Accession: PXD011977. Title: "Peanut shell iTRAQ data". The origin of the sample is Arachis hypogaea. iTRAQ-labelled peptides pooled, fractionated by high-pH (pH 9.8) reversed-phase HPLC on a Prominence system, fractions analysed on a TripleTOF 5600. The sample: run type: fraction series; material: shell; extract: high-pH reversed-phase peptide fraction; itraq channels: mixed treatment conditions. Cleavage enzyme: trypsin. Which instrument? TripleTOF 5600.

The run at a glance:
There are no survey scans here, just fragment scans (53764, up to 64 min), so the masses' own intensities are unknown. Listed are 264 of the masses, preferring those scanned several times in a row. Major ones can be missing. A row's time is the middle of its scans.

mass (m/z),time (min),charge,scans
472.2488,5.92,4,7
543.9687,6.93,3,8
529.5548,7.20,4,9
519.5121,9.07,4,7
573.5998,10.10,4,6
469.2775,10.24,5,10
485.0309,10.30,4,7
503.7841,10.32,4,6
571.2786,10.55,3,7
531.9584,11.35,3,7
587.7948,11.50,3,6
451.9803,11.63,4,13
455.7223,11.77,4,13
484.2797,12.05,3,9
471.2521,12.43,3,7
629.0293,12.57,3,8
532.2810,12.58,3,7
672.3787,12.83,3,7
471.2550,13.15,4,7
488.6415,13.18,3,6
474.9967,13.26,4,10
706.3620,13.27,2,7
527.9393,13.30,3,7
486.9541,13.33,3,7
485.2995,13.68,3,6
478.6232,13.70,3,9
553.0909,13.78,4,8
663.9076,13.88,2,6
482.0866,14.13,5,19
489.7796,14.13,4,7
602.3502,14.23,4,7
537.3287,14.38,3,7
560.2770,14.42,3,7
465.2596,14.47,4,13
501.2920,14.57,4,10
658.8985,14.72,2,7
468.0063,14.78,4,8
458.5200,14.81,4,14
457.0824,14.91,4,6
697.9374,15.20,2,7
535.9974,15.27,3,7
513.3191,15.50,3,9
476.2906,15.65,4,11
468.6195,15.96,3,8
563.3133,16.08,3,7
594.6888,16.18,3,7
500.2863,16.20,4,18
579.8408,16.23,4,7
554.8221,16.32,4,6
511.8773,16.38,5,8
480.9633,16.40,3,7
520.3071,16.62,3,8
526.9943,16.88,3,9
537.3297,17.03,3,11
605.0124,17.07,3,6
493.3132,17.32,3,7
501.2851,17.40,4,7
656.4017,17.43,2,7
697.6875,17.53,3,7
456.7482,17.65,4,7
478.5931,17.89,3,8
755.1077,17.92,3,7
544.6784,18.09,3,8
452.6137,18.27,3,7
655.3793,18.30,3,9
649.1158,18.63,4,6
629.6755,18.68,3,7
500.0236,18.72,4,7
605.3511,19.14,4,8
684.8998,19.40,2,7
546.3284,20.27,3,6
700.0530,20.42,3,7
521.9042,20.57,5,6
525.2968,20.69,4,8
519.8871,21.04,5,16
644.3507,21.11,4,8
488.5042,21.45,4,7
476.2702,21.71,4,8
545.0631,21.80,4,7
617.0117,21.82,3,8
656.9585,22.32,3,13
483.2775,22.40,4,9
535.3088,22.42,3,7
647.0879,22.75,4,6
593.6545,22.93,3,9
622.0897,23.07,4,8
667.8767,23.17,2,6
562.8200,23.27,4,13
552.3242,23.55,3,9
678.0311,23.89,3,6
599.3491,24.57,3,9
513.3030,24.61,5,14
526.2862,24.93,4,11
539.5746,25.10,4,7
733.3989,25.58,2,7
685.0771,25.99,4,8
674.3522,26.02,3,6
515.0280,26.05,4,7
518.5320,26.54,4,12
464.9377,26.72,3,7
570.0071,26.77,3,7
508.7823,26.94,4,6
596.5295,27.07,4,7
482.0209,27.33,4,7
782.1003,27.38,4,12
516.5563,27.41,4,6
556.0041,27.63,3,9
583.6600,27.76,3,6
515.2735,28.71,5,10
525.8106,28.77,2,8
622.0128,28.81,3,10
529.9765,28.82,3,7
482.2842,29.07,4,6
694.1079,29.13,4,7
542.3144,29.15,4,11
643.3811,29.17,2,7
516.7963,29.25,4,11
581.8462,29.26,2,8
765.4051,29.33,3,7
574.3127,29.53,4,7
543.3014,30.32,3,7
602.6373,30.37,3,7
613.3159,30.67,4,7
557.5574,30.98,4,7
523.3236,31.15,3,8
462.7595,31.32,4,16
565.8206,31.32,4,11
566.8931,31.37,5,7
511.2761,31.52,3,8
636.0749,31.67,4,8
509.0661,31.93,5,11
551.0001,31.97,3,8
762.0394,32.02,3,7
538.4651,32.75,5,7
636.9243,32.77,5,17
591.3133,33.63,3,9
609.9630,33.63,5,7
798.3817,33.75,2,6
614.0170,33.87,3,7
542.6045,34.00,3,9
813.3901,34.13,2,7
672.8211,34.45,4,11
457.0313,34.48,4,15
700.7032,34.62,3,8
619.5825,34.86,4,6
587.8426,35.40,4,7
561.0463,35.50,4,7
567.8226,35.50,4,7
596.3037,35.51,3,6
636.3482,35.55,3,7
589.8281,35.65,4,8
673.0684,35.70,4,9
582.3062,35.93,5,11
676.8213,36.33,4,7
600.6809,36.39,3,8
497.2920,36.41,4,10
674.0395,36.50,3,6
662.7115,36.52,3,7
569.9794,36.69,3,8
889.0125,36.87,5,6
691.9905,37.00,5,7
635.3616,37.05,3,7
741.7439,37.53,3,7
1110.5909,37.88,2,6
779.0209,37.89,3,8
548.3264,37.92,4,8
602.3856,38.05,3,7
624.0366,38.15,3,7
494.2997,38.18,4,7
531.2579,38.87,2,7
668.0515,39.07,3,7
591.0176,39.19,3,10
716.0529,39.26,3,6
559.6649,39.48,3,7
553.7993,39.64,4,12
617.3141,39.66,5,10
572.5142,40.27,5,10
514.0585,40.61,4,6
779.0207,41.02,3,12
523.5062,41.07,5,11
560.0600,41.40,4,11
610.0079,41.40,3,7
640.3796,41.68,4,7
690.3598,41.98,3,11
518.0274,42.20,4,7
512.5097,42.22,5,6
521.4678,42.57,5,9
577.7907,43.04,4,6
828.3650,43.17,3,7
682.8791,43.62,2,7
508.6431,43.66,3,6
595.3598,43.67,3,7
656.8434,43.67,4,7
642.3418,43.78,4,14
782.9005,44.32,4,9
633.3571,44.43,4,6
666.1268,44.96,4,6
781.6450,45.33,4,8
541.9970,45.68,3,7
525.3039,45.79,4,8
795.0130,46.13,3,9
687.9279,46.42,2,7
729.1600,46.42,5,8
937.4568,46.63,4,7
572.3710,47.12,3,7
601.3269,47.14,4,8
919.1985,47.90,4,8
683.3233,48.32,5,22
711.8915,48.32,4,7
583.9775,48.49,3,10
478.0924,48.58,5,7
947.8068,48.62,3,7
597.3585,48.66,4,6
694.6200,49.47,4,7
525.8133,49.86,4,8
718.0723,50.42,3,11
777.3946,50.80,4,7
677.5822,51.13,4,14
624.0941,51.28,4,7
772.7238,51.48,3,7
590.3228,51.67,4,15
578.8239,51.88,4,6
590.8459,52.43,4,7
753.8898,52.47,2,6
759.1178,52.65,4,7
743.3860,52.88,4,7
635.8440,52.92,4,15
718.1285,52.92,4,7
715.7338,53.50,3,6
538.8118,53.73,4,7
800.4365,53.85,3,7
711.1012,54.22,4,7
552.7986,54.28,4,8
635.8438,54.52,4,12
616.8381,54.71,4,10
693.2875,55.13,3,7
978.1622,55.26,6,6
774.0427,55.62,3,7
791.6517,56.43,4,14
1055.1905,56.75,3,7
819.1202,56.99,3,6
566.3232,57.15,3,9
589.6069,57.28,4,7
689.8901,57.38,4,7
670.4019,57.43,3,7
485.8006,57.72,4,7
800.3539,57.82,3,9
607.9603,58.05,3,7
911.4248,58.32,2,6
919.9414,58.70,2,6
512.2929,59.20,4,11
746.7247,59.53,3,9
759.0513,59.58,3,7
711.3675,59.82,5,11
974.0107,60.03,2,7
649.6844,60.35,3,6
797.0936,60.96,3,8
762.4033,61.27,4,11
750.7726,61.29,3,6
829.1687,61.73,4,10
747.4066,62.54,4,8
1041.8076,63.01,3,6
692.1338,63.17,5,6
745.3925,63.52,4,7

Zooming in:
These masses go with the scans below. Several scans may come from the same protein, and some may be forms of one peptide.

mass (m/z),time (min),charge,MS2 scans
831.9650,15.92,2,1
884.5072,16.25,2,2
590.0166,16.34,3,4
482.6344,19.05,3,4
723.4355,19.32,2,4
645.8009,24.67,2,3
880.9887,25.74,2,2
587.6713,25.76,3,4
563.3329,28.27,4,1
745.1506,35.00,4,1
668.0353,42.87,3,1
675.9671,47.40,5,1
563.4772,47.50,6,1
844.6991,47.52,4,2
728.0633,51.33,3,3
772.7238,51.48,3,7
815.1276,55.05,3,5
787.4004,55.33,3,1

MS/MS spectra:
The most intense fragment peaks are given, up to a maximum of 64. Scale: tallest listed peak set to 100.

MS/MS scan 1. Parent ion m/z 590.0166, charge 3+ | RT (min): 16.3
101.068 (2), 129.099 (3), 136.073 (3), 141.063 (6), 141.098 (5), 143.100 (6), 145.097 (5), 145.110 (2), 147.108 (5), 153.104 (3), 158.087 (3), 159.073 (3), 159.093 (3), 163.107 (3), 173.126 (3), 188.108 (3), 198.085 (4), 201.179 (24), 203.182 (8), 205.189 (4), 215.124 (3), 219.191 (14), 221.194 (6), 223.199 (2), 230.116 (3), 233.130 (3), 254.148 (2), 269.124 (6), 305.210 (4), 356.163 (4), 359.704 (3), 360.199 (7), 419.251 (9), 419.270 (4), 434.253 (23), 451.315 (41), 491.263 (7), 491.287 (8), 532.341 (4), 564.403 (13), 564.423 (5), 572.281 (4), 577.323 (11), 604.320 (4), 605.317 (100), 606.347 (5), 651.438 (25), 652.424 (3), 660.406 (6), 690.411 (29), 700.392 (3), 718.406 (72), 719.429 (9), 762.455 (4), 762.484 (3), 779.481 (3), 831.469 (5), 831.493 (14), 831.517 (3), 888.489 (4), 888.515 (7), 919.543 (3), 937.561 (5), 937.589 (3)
Best candidate: (itraq8)-EGNLIGTQSLK(itraq8) - 0.99
Protein: Phosphomannomutase (Ahy_B03g066808, A0A445A504)
Identified fragments: y1 (451.315); y2 (564.403); y3 (651.438); y4 (779.481); y6 (937.561); b1 (434.253); b3 (605.317); b4 (718.406); b5 (831.493); b6 (888.515); y4-NH3 (762.455); y6-H2O (919.543); b4-H2O (700.392); a3 (577.323); a4 (690.411); internal TQ (230.116)

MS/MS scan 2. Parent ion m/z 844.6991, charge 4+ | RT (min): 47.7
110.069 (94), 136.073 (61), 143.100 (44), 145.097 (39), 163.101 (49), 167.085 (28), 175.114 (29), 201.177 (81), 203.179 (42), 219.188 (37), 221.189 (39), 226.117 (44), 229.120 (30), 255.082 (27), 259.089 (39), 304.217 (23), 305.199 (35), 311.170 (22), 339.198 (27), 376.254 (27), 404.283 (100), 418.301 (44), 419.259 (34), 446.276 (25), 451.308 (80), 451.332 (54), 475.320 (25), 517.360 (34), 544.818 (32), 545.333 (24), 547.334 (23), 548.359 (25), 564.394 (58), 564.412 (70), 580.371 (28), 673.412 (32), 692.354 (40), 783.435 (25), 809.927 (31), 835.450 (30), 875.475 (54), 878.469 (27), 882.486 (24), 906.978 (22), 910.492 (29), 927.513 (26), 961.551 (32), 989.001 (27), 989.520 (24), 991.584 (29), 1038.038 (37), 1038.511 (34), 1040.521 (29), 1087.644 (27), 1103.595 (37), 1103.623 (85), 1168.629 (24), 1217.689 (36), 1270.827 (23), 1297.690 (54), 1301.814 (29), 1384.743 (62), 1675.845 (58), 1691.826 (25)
Best candidate: (itraq8)-GRDFFIAGESYAGHYVPQLSQAILK(itraq8) - 0.90
Protein: Carboxypeptidase (Ahy_A01g001402, A0A445EN51)
Identified fragments: y2 (564.394); y9 (1301.814); b5 (927.513); b8 (1168.629); b9 (1297.690); b10 (1384.743); b12^2 (809.927); b13 (1675.845); b16^2 (1038.038); b16^3 (692.354); b5-NH3 (910.492); immonium H (110.069); immonium Y (136.073)

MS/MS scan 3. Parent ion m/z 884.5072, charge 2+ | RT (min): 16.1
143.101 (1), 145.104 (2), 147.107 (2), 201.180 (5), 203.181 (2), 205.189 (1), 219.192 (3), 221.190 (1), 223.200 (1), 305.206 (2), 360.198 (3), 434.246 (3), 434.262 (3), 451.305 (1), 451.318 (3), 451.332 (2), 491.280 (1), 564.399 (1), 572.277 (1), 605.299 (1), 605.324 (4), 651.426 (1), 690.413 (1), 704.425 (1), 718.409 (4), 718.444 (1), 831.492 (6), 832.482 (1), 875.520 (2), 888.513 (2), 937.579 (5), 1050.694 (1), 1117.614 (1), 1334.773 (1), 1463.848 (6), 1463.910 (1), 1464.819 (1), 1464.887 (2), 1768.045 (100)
Same neutral mass as scan 1, in a different charge state and at about the same time. Recurring here: that scan's b3, b4, b5, b6, y1, y2, y3 and y6.
Best candidate: (itraq8)-EGNLIGTQSLK(itraq8) - 0.99
Protein: Phosphomannomutase (Ahy_B03g066808, A0A445A504)
Identified fragments: y1 (451.318); y2 (564.399); y3 (651.426); y6 (937.579); y10 (1334.773); b1 (434.262); b2 (491.280); b3 (605.324); b4 (718.409); b5 (831.492); b6 (888.513); b8 (1117.614); a4 (690.413); precursor-H2O^2 (875.520); precursor (1768.045)

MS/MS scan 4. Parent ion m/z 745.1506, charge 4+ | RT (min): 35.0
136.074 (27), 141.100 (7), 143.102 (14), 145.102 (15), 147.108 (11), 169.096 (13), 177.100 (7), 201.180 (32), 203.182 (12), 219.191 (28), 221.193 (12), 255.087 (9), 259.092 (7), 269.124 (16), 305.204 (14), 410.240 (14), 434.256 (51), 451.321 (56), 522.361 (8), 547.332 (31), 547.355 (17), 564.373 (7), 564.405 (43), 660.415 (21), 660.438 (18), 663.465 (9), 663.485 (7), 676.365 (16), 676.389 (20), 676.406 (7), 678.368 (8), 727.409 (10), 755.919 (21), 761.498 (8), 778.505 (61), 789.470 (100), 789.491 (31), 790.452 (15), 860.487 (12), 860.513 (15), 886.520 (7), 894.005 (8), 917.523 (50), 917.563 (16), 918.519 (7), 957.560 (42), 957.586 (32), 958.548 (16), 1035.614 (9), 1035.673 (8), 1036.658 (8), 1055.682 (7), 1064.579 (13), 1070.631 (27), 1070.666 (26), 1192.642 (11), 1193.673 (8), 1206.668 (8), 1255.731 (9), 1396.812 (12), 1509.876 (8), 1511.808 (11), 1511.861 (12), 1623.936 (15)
Best candidate: unassigned

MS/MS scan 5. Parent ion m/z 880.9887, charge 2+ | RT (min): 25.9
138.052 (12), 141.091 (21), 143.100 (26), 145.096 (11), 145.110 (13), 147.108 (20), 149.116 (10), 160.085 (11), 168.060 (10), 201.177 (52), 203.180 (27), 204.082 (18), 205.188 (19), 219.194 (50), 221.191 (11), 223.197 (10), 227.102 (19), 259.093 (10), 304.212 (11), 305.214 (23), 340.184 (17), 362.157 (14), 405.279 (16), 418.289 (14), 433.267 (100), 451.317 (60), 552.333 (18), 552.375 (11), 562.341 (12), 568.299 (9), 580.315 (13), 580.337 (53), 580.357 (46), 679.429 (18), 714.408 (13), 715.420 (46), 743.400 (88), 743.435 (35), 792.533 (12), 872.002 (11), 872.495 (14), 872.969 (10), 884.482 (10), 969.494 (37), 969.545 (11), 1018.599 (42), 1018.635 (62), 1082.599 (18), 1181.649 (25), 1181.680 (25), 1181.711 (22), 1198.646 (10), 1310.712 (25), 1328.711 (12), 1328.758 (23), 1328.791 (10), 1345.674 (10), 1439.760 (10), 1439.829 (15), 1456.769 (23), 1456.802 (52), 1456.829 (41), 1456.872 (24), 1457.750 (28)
Best candidate: (itraq8)-QFYPELVEK(itraq8) - 0.99
Protein: Methanethiol oxidase (Ahy_B04g069106, A0A444ZBQ0)
Identified fragments: y1 (451.317); y2 (580.357); y3 (679.429); y6 (1018.599); y7 (1181.680); y8 (1328.758); b1 (433.267); b2 (580.337); b3 (743.400); b5 (969.494); b6 (1082.599); b7 (1181.649); b8 (1310.712); y2-H2O (562.341); a1 (405.279); a3 (715.420); precursor-H2O^2 (872.002); precursor-NH3^2 (872.495); internal PE (227.102); internal PEL (340.184); internal PELVE (568.299); tag ion (305.214)

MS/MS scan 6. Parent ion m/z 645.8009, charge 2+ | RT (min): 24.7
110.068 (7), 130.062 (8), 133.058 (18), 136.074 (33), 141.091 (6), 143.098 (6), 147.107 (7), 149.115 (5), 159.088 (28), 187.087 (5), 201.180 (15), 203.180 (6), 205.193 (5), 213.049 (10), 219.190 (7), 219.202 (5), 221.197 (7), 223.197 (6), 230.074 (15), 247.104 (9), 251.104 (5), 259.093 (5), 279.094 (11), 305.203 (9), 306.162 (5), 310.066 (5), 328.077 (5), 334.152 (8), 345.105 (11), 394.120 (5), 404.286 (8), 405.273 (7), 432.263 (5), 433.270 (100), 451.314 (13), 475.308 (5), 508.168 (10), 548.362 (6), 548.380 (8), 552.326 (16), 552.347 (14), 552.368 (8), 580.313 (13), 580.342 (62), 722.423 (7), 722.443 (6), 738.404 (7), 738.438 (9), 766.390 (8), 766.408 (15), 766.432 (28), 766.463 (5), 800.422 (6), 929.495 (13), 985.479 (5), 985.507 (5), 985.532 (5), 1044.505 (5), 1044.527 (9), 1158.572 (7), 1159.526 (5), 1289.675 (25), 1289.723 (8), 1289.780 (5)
Best candidate: (itraq8)-QFWYDNN - 0.99
Protein: Germin-like protein (Ahy_A06g027602, A0A445CP63)
Identified fragments: y1 (133.058); y2 (247.104); b1 (433.270); b2 (580.342); b3 (766.408); b4 (929.495); b5 (1044.505); b6 (1158.572); y2-NH3 (230.074); y3-NH3 (345.105); y4-NH3 (508.168); a1 (405.273); a2 (552.347); a3 (738.438); internal FW-CO (306.162); internal FW (334.152); immonium Y (136.074)

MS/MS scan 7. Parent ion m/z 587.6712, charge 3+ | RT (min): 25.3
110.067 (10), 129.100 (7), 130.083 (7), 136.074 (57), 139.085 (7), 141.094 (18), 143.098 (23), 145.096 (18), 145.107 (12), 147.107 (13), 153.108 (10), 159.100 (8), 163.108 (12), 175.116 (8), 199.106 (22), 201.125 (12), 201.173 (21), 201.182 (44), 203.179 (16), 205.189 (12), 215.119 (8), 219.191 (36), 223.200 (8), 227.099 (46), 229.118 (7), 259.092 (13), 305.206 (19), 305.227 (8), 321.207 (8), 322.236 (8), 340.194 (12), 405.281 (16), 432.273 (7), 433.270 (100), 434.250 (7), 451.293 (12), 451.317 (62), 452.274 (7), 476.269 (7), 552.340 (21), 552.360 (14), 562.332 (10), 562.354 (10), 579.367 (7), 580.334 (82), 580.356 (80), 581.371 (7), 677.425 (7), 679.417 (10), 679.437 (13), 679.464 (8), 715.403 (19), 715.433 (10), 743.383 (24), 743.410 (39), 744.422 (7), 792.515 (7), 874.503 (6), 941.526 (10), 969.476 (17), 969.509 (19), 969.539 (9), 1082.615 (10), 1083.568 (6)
Same neutral mass as scan 5, at another charge. Recurring here: that scan's b1, b2, b3, b5, y1, y2 and y3.
Best candidate: (itraq8)-QFYPELVEK(itraq8) - 0.99
Protein: Methanethiol oxidase (Ahy_B04g069106, A0A444ZBQ0)
Identified fragments: y1 (451.317); y2 (580.356); y3 (679.437); y4 (792.515); b1 (433.270); b2 (580.334); b3 (743.410); b5 (969.509); y2-H2O (562.354); y5-H2O^2 (452.274); b2-H2O (562.332); a1 (405.281); a2 (552.340); a3 (715.403); internal VE-CO (201.125); internal VE (229.118); immonium Y (136.074)

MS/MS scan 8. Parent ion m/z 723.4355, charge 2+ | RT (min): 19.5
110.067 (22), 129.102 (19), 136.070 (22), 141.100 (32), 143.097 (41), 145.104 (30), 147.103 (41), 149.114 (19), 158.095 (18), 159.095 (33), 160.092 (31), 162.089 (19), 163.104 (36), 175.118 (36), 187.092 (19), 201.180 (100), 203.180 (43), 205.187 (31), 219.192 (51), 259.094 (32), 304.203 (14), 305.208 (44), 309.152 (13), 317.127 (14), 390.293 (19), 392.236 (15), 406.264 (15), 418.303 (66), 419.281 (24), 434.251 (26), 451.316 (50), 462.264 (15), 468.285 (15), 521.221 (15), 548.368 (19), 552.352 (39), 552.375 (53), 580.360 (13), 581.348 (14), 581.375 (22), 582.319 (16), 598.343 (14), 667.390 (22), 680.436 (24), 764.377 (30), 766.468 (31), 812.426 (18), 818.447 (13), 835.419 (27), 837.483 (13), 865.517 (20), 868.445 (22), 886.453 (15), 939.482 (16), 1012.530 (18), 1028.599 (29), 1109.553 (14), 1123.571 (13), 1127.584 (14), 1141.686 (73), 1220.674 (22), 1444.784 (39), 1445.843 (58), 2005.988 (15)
Best candidate: (itraq8)-IYVVDTK(itraq8) - 0.99
Protein: Methanethiol oxidase (Ahy_B04g069106, A0A444ZBQ0)
Identified fragments: y1 (451.316); y2 (552.375); y3 (667.390); y4 (766.468); y5 (865.517); y6 (1028.599); b1 (418.303); b2 (581.375); b3 (680.436)

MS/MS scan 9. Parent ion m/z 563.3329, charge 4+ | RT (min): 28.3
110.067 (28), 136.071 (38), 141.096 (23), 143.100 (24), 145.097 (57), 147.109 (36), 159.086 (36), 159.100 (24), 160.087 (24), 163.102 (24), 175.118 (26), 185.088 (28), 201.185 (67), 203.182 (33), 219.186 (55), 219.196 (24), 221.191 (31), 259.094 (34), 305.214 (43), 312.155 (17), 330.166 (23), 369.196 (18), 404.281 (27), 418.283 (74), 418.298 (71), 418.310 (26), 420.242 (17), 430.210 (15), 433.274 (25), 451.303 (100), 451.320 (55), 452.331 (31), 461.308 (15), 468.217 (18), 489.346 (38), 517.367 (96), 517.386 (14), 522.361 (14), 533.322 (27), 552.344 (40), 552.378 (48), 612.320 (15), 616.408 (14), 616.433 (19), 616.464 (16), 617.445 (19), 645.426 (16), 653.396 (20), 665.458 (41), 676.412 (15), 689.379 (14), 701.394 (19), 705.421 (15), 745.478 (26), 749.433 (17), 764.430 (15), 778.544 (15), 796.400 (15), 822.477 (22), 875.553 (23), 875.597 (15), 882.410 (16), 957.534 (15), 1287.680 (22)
Best candidate: (itraq8)-LVVETTANQDPLITK(itraq8) - 0.99
Protein: Superoxide dismutase (Ahy_A10g048729, A0A445B5S3)
Identified fragments: y1 (451.320); y3 (665.458); y4 (778.544); y5 (875.597); b1 (418.298); b2 (517.367); b3 (616.433); b4 (745.478); tag ion (305.214)

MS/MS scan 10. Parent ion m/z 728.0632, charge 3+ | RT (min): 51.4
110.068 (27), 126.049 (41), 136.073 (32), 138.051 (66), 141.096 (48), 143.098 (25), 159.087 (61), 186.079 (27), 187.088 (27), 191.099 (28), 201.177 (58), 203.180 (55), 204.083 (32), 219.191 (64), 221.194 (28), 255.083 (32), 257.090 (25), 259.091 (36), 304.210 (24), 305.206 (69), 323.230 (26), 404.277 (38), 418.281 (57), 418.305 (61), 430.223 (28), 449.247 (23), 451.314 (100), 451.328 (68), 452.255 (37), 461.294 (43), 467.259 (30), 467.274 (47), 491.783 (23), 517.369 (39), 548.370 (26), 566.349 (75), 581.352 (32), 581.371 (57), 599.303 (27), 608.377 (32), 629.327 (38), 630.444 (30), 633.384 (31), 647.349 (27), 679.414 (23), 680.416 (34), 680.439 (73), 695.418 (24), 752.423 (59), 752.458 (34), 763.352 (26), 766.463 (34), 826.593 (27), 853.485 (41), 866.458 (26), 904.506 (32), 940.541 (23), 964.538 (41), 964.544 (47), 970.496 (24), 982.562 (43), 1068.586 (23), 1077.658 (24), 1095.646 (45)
Best candidate: (itraq8)-LYVTNSLFSTWDK(itraq8) - 0.99
Protein: Methanethiol oxidase (Ahy_B04g069106, A0A444ZBQ0)
Identified fragments: y1 (451.314); y2 (566.349); y3 (752.423); y4 (853.485); b1 (418.305); b2 (581.352); b3 (680.439); b6 (982.562); b7 (1095.646); b6-H2O (964.538); internal LFST (449.247); immonium Y (136.073)

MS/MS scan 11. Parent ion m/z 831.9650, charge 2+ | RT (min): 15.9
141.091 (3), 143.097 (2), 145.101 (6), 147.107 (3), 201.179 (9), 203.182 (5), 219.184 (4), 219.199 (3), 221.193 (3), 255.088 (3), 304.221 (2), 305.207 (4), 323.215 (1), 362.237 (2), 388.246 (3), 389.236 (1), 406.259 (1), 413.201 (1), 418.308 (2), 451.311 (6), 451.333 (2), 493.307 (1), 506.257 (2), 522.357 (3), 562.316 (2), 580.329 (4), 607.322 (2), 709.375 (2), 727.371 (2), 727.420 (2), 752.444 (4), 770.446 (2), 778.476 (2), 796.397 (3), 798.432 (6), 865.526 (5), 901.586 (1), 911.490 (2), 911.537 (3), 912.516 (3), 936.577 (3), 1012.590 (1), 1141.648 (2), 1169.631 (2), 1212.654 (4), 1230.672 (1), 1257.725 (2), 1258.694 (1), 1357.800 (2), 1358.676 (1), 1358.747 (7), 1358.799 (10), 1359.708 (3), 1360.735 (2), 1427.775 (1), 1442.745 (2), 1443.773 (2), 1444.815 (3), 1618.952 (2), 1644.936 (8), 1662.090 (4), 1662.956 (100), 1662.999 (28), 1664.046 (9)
Best candidate: (itraq8)-TSSFALTEAK(itraq8) - 0.90
Protein: V-type proton ATPase subunit D (Ahy_B01g053509, A0A445AS19)
Identified fragments: y1 (451.311); y2 (522.357); y4 (752.444); y5 (865.526); y6 (936.577); b1 (406.259); b3 (580.329); b5 (798.432); b9 (1212.654); b3-H2O (562.316); b4-H2O (709.375); precursor (1662.956)

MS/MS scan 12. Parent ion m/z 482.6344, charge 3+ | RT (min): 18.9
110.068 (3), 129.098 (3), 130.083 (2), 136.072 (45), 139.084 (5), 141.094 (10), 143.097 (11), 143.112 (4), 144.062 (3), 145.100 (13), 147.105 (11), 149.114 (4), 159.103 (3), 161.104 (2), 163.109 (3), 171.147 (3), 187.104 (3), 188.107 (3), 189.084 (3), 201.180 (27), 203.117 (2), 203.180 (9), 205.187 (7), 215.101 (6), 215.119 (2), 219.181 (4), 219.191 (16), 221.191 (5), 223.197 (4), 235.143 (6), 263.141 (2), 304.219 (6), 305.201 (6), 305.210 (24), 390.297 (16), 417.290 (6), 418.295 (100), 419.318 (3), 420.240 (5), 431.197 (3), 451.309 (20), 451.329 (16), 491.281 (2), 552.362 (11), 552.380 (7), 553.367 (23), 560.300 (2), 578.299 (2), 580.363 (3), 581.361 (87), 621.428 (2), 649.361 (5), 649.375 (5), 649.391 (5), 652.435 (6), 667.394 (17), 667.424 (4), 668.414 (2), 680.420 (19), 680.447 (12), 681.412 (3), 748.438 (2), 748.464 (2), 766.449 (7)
The same neutral mass as scan 8, in a different charge state. Recurring here: scan 8's b1, b2, b3, y1, y2 and y3.
Best candidate: (itraq8)-IYVVDTK(itraq8) - 0.99
Protein: Methanethiol oxidase (Ahy_B04g069106, A0A444ZBQ0)
Identified fragments: y1 (451.309); y2 (552.362); y3 (667.394); y4 (766.449); b1 (418.295); b2 (581.361); b3 (680.420); y3-H2O (649.375); y4-H2O (748.438); a1 (390.297); a2 (553.367); a3 (652.435); internal VD (215.101); immonium Y (136.072); tag ion (305.210)

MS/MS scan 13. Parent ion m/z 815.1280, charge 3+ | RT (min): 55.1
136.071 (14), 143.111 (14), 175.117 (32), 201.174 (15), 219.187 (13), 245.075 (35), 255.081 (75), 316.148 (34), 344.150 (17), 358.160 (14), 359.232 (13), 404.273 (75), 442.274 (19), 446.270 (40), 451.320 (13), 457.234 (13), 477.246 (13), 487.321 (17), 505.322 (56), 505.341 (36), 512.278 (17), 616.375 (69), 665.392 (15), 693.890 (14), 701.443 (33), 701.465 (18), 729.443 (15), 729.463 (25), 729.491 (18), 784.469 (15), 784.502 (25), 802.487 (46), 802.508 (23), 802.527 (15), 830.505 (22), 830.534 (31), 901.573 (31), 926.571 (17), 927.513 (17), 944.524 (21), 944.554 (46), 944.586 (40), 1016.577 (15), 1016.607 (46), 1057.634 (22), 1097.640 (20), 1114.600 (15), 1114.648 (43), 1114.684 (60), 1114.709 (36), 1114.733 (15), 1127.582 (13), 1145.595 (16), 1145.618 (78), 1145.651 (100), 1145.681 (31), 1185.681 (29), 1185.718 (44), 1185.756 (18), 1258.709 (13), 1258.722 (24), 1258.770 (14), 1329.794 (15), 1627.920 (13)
Best candidate: (itraq8)-VTPVTVN(deam)ELAGLNTLGISLAR - 0.99
Protein: Germin-like protein (Ahy_A06g027602, A0A445CP63)
Identified fragments: y1 (175.117); y4 (446.270); y6 (616.375); y7 (729.463); y8 (830.505); y9 (944.554); y10 (1057.634); y11 (1114.648); y12 (1185.681); b1 (404.273); b2 (505.322); b4 (701.443); b5 (802.508); b6 (901.573); b7 (1016.607); b8 (1145.651); b9 (1258.722); y9-NH3 (927.513); y11-NH3 (1097.640); b2-H2O (487.321); b5-H2O (784.502); internal N(deam)E (245.075); internal TVN(deam) (316.148); internal N(deam)EL (358.160)

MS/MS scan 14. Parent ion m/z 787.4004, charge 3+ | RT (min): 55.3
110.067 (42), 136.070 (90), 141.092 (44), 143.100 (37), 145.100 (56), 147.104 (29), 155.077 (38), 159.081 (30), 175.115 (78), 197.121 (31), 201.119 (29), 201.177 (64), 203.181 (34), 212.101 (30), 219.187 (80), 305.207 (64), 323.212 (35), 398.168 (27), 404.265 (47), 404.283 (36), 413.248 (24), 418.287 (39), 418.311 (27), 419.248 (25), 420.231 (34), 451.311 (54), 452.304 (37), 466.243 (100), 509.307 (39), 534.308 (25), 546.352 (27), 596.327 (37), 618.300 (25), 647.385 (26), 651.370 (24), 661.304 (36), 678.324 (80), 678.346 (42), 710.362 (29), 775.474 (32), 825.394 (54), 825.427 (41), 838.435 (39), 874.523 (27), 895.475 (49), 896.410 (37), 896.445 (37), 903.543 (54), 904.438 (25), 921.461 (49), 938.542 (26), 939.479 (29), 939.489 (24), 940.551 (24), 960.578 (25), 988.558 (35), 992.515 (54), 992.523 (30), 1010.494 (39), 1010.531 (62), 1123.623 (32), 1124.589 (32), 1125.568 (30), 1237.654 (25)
Best candidate: (itraq8)-FGSNQTALLDLAFPDSFGR - 0.99
Protein: AAA+ ATPase domain-containing protein (Ahy_A08g041238, A0A445C241)
Identified fragments: y4 (466.243); y6 (678.324); y7 (825.394); y8 (896.410); b2 (509.307); b3 (596.327); b5 (838.435); b6 (939.479); b7 (1010.531); b8 (1123.623); y6-NH3 (661.304); b6-H2O (921.461); b7-H2O (992.515)

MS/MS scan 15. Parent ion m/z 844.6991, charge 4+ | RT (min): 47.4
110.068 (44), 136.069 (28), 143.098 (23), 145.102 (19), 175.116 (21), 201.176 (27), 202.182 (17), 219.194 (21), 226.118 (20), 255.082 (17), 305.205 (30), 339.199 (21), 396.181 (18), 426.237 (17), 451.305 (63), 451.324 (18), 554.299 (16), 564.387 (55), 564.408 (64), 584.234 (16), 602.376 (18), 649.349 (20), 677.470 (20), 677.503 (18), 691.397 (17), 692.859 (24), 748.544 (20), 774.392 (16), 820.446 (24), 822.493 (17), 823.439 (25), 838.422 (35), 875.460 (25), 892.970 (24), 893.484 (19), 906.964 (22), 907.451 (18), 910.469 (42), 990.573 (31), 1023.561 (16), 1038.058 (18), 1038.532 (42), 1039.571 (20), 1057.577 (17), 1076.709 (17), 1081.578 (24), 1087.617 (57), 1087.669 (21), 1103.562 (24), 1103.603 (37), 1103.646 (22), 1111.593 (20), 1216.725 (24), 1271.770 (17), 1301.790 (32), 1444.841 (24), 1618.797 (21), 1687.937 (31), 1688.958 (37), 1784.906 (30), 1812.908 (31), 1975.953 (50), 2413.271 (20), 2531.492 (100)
Best candidate: (itraq8)-GRDFFIAGESYAGHYVPQLSQAILK(itraq8) - 0.99
Protein: Carboxypeptidase (Ahy_A01g001402, A0A445EN51)
Identified fragments: y1 (451.324); y2 (564.408); y7 (1076.709); y9 (1301.790); b9^2 (649.349); b10^2 (692.859); b11^2 (774.392); b12 (1618.797); b13^2 (838.422); b14 (1812.908); b14^2 (906.964); b15 (1975.953); b19 (2413.271); b5-NH3 (910.469); b6-NH3 (1023.561); a14 (1784.906); internal PQLS (426.237); internal PQLSQ (554.299)

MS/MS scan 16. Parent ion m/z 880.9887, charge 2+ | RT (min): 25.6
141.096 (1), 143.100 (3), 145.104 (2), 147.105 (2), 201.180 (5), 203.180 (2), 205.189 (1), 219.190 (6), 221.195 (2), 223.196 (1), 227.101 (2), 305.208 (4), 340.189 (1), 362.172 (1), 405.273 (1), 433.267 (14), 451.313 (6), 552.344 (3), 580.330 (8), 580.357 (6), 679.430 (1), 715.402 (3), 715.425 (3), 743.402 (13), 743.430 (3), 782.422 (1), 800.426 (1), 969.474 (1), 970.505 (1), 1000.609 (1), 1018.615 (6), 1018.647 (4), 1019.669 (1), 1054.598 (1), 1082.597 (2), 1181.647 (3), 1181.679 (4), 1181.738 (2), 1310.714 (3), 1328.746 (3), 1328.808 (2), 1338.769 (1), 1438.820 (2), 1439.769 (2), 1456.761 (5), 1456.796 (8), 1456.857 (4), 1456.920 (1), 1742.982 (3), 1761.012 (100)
The same precursor as scan 5 and at about the same time. The peaks in common include that scan's b7, b8, y1, y2, y3, y6, y7 and y8.
Best candidate: (itraq8)-QFYPELVEK(itraq8) - 0.99
Protein: Methanethiol oxidase (Ahy_B04g069106, A0A444ZBQ0)
Identified fragments: y1 (451.313); y2 (580.357); y3 (679.430); y6 (1018.615); y7 (1181.679); y8 (1328.746); b1 (433.267); b2 (580.330); b3 (743.402); b6 (1082.597); b7 (1181.647); b8 (1310.714); y6-H2O (1000.609); a1 (405.273); a2 (552.344); a3 (715.402); precursor (1761.012); internal PEL (340.189)

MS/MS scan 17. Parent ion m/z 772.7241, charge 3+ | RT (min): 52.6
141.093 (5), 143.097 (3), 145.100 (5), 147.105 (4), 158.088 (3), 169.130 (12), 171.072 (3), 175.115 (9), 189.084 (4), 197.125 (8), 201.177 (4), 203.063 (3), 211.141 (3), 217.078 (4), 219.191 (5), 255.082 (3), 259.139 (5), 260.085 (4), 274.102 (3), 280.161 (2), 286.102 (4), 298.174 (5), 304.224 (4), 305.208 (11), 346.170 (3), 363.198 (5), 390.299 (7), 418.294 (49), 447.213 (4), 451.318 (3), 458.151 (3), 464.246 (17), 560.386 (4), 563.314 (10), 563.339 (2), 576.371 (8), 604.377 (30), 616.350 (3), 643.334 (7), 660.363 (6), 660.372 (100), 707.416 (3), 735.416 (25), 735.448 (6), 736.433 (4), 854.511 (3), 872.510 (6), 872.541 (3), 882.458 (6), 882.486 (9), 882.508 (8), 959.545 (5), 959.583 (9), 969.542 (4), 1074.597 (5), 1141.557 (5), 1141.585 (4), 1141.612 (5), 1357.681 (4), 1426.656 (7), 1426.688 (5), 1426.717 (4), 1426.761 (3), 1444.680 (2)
Best candidate: (itraq8)-IWMFSGDTDSVIPVTSTR - 0.50 or (itraq8)-IWMFSGDTDSVLPVTSTR - 0.50
I/L variants: identical fragment masses.
Protein: Carboxypeptidase (Ahy_A01g001402, A0A445EN51)
Identified fragments, taking the likeliest candidate: y3 (363.198); y4 (464.246); y5 (563.314); y6 (660.363); y8 (872.510); y9 (959.545); y10 (1074.597); b1 (418.294); b2 (604.377); b3 (735.416); b4 (882.486); b7 (1141.557); b10 (1444.680); y2-NH3 (259.139); y3-NH3 (346.170); y4-NH3 (447.213); y6-NH3 (643.334); y8-H2O (854.511); b10-H2O (1426.656); a1 (390.299); a2 (576.371); a3 (707.416); internal GDT (274.102); internal PVT (298.174)

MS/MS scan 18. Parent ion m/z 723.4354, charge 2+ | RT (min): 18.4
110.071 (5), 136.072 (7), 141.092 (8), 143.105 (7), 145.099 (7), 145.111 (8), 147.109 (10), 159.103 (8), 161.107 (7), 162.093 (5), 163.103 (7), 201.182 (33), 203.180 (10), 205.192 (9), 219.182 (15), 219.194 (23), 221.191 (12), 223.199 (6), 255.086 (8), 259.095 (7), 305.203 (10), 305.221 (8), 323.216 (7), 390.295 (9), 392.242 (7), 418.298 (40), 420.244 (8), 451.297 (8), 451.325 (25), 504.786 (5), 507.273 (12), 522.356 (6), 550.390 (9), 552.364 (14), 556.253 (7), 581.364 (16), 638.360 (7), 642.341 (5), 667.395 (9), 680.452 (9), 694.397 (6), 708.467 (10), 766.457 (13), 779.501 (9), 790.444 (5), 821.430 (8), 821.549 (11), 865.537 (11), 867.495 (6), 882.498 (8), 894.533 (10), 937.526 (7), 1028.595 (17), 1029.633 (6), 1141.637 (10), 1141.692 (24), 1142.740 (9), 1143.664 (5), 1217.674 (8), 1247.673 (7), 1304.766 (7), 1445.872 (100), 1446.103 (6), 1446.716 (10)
Same precursor as scan 8. Shared peaks include that scan's b1, b2, y1, y2, y3, y4, y5 and y6.
Best candidate: (itraq8)-IYVVDTK(itraq8) - 0.99
Protein: Methanethiol oxidase (Ahy_B04g069106, A0A444ZBQ0)
Identified fragments: y1 (451.325); y2 (552.364); y3 (667.395); y4 (766.457); y5 (865.537); y6 (1028.595); b1 (418.298); b2 (581.364); b4 (779.501); b5 (894.533)

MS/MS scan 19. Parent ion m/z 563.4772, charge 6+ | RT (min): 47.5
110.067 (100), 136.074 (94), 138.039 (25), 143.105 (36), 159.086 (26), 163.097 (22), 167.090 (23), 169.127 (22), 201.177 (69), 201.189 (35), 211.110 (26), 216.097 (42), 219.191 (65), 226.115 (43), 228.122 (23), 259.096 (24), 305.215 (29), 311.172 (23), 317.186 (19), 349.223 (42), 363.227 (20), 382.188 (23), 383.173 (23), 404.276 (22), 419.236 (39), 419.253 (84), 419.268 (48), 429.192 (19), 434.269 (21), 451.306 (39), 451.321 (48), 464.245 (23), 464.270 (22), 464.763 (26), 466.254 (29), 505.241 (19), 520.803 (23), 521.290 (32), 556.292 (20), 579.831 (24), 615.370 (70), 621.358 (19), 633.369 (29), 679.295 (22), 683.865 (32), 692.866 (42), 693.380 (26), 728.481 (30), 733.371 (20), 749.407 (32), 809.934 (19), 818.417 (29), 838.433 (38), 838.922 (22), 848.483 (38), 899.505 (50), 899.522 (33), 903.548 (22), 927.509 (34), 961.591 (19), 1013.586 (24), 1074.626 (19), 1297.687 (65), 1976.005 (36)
Same neutral mass as scan 15, at another charge and at about the same time. Recurring here: scan 15's b10^2, b13^2 and y1.
Best candidate: (itraq8)-GRDFFIAGESYAGHYVPQLSQAILK(itraq8) - 0.90
Protein: Carboxypeptidase (Ahy_A01g001402, A0A445EN51)
Identified fragments: y1 (451.321); b3 (633.369); b3^2 (317.186); b5 (927.509); b5^2 (464.245); b6^2 (520.803); b9 (1297.687); b10^2 (692.866); b13^2 (838.433); b15 (1976.005); b10-H2O^2 (683.865); a5 (899.505); internal YAGH (429.192); immonium Y (136.074); tag ion (305.215)

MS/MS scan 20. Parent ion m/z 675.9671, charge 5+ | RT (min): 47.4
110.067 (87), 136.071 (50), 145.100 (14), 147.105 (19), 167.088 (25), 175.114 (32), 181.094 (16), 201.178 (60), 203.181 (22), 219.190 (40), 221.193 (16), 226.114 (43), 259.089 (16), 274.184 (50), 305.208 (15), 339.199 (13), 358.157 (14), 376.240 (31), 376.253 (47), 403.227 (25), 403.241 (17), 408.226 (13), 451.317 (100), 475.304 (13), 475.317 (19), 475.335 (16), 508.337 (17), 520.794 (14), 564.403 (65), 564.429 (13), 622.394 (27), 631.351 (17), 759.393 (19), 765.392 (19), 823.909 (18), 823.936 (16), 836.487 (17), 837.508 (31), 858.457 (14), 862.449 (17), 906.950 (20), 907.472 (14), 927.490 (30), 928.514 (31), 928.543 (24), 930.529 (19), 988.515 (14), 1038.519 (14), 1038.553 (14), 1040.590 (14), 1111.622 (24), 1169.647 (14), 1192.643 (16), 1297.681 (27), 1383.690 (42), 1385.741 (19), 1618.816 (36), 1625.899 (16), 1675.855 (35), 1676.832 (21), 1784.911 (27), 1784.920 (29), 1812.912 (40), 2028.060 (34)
The same neutral mass as scan 19, in a different charge state and at about the same time. The peaks in common include scan 19's b5, b6^2, b9 and y1.
Best candidate: (itraq8)-GRDFFIAGESYAGHYVPQLSQAILK(itraq8) - 0.90
Protein: Carboxypeptidase (Ahy_A01g001402, A0A445EN51)
Identified fragments: y1 (451.317); y2 (564.403); b5 (927.490); b6 (1040.590); b6^2 (520.794); b7 (1111.622); b9 (1297.681); b12 (1618.816); b13 (1675.855); b14 (1812.912); b14^2 (906.950); b11-H2O^2 (765.392); a14 (1784.911); internal FFI (408.226)

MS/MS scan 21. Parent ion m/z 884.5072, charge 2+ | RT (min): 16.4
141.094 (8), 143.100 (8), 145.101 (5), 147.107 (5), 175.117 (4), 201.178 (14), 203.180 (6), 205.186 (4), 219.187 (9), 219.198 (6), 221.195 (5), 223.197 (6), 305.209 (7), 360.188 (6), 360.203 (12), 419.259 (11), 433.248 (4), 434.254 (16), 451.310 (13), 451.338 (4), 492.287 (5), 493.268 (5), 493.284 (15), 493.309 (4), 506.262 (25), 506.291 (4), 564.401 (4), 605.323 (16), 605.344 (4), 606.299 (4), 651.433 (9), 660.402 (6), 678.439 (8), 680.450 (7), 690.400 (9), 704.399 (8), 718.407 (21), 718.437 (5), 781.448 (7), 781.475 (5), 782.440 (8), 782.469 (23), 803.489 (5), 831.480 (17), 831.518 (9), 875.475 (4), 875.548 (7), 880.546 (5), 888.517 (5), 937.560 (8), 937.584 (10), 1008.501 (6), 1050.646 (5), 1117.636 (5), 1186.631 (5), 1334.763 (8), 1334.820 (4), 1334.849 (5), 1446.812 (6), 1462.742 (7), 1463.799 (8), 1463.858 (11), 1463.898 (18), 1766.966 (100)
Same precursor as scan 3 and at about the same time. The peaks in common include scan 3's b4, b5, b6, b8, y1, y2, y3 and y6.
Best candidate: (itraq8)-EGNLIGTQSLK(itraq8) - 0.99
Protein: Phosphomannomutase (Ahy_B03g066808, A0A445A504)
Identified fragments: y1 (451.310); y2 (564.401); y3 (651.433); y5 (880.546); y6 (937.560); y7 (1050.646); y10 (1334.820); b1 (434.254); b3 (605.323); b4 (718.407); b5 (831.480); b6 (888.517); b8 (1117.636); b9-H2O (1186.631); a5 (803.489)

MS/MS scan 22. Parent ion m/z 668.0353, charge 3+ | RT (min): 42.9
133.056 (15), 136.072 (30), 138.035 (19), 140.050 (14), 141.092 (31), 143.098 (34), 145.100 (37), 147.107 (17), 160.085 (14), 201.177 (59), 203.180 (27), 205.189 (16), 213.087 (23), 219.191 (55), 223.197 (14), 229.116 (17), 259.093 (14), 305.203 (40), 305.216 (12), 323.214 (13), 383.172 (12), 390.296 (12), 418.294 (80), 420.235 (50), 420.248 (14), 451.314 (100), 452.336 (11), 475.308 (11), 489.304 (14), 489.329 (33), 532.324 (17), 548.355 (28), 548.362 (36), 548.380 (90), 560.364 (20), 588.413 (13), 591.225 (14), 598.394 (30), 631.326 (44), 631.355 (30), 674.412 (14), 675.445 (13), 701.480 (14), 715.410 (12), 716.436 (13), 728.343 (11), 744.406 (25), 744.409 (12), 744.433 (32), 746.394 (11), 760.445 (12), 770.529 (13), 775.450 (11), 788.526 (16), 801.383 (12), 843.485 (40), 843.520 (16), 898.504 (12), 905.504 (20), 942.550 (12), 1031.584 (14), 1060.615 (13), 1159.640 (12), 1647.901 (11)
Best candidate: (itraq8)-DPNLVVAEDFFK(itraq8) - 0.99
Protein: a variant or close relative of Germin-like protein (Ahy_A06g027602, A0A445CP63)
Identified fragments: y1 (451.314); y2 (598.394); y7 (1159.640); b1 (420.235); b3 (631.326); b4 (744.409); b5 (843.485); b6 (942.550); a2 (489.304)

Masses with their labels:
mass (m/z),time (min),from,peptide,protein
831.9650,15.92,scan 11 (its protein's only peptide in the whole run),(itraq8)-TSSFALTEAK(itraq8),V-type proton ATPase subunit D (A0A445AS19) (rests on one peptide)
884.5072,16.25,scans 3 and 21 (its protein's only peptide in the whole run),(itraq8)-EGNLIGTQSLK(itraq8),Phosphomannomutase (A0A445A504) (rests on one peptide)
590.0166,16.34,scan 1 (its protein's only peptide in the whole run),(itraq8)-EGNLIGTQSLK(itraq8),Phosphomannomutase (A0A445A504) (rests on one peptide)
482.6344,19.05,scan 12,(itraq8)-IYVVDTK(itraq8),Methanethiol oxidase (A0A444ZBQ0)
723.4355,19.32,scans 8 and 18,(itraq8)-IYVVDTK(itraq8),Methanethiol oxidase (A0A444ZBQ0)
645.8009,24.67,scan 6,(itraq8)-QFWYDNN,Germin-like protein (A0A445CP63)
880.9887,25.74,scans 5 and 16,(itraq8)-QFYPELVEK(itraq8),Methanethiol oxidase (A0A444ZBQ0)
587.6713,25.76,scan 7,(itraq8)-QFYPELVEK(itraq8),Methanethiol oxidase (A0A444ZBQ0)
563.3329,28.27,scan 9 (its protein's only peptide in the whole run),(itraq8)-LVVETTANQDPLITK(itraq8),Superoxide dismutase (A0A445B5S3) (rests on one peptide)
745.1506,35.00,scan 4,unassigned,-
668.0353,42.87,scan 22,(itraq8)-DPNLVVAEDFFK(itraq8),a variant or close relative of Germin-like protein (A0A445CP63)
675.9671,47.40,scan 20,(itraq8)-GRDFFIAGESYAGHYVPQLSQAILK(itraq8),Carboxypeptidase (A0A445EN51)
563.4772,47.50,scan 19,(itraq8)-GRDFFIAGESYAGHYVPQLSQAILK(itraq8),Carboxypeptidase (A0A445EN51)
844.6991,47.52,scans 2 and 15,(itraq8)-GRDFFIAGESYAGHYVPQLSQAILK(itraq8),Carboxypeptidase (A0A445EN51)
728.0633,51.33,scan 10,(itraq8)-LYVTNSLFSTWDK(itraq8),Methanethiol oxidase (A0A444ZBQ0)
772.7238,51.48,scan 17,(itraq8)-IWMFSGDTDSVIPVTSTR (I or L uncertain),Carboxypeptidase (A0A445EN51)
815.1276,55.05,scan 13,(itraq8)-VTPVTVN(deam)ELAGLNTLGISLAR,Germin-like protein (A0A445CP63)
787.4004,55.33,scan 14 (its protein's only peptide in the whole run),(itraq8)-FGSNQTALLDLAFPDSFGR,AAA+ ATPase domain-containing protein (A0A445C241) (rests on one peptide)

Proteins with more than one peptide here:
- Scans 2, 15, 17, 19 and 20: 2 peptides of Carboxypeptidase (Ahy_A01g001402, A0A445EN51). These scans cover residues 174-198 and 374-391 of its 466 residues.
- Scans 5, 7, 8, 10, 12, 16 and 18: 3 peptides of Methanethiol oxidase (Ahy_B04g069106, A0A444ZBQ0). These scans cover residues 110-116 and 425-446 of its 498 residues.
- Scans 6, 13 and 22: 3 peptides of Germin-like protein (Ahy_A06g027602, A0A445CP63) or of its close relatives.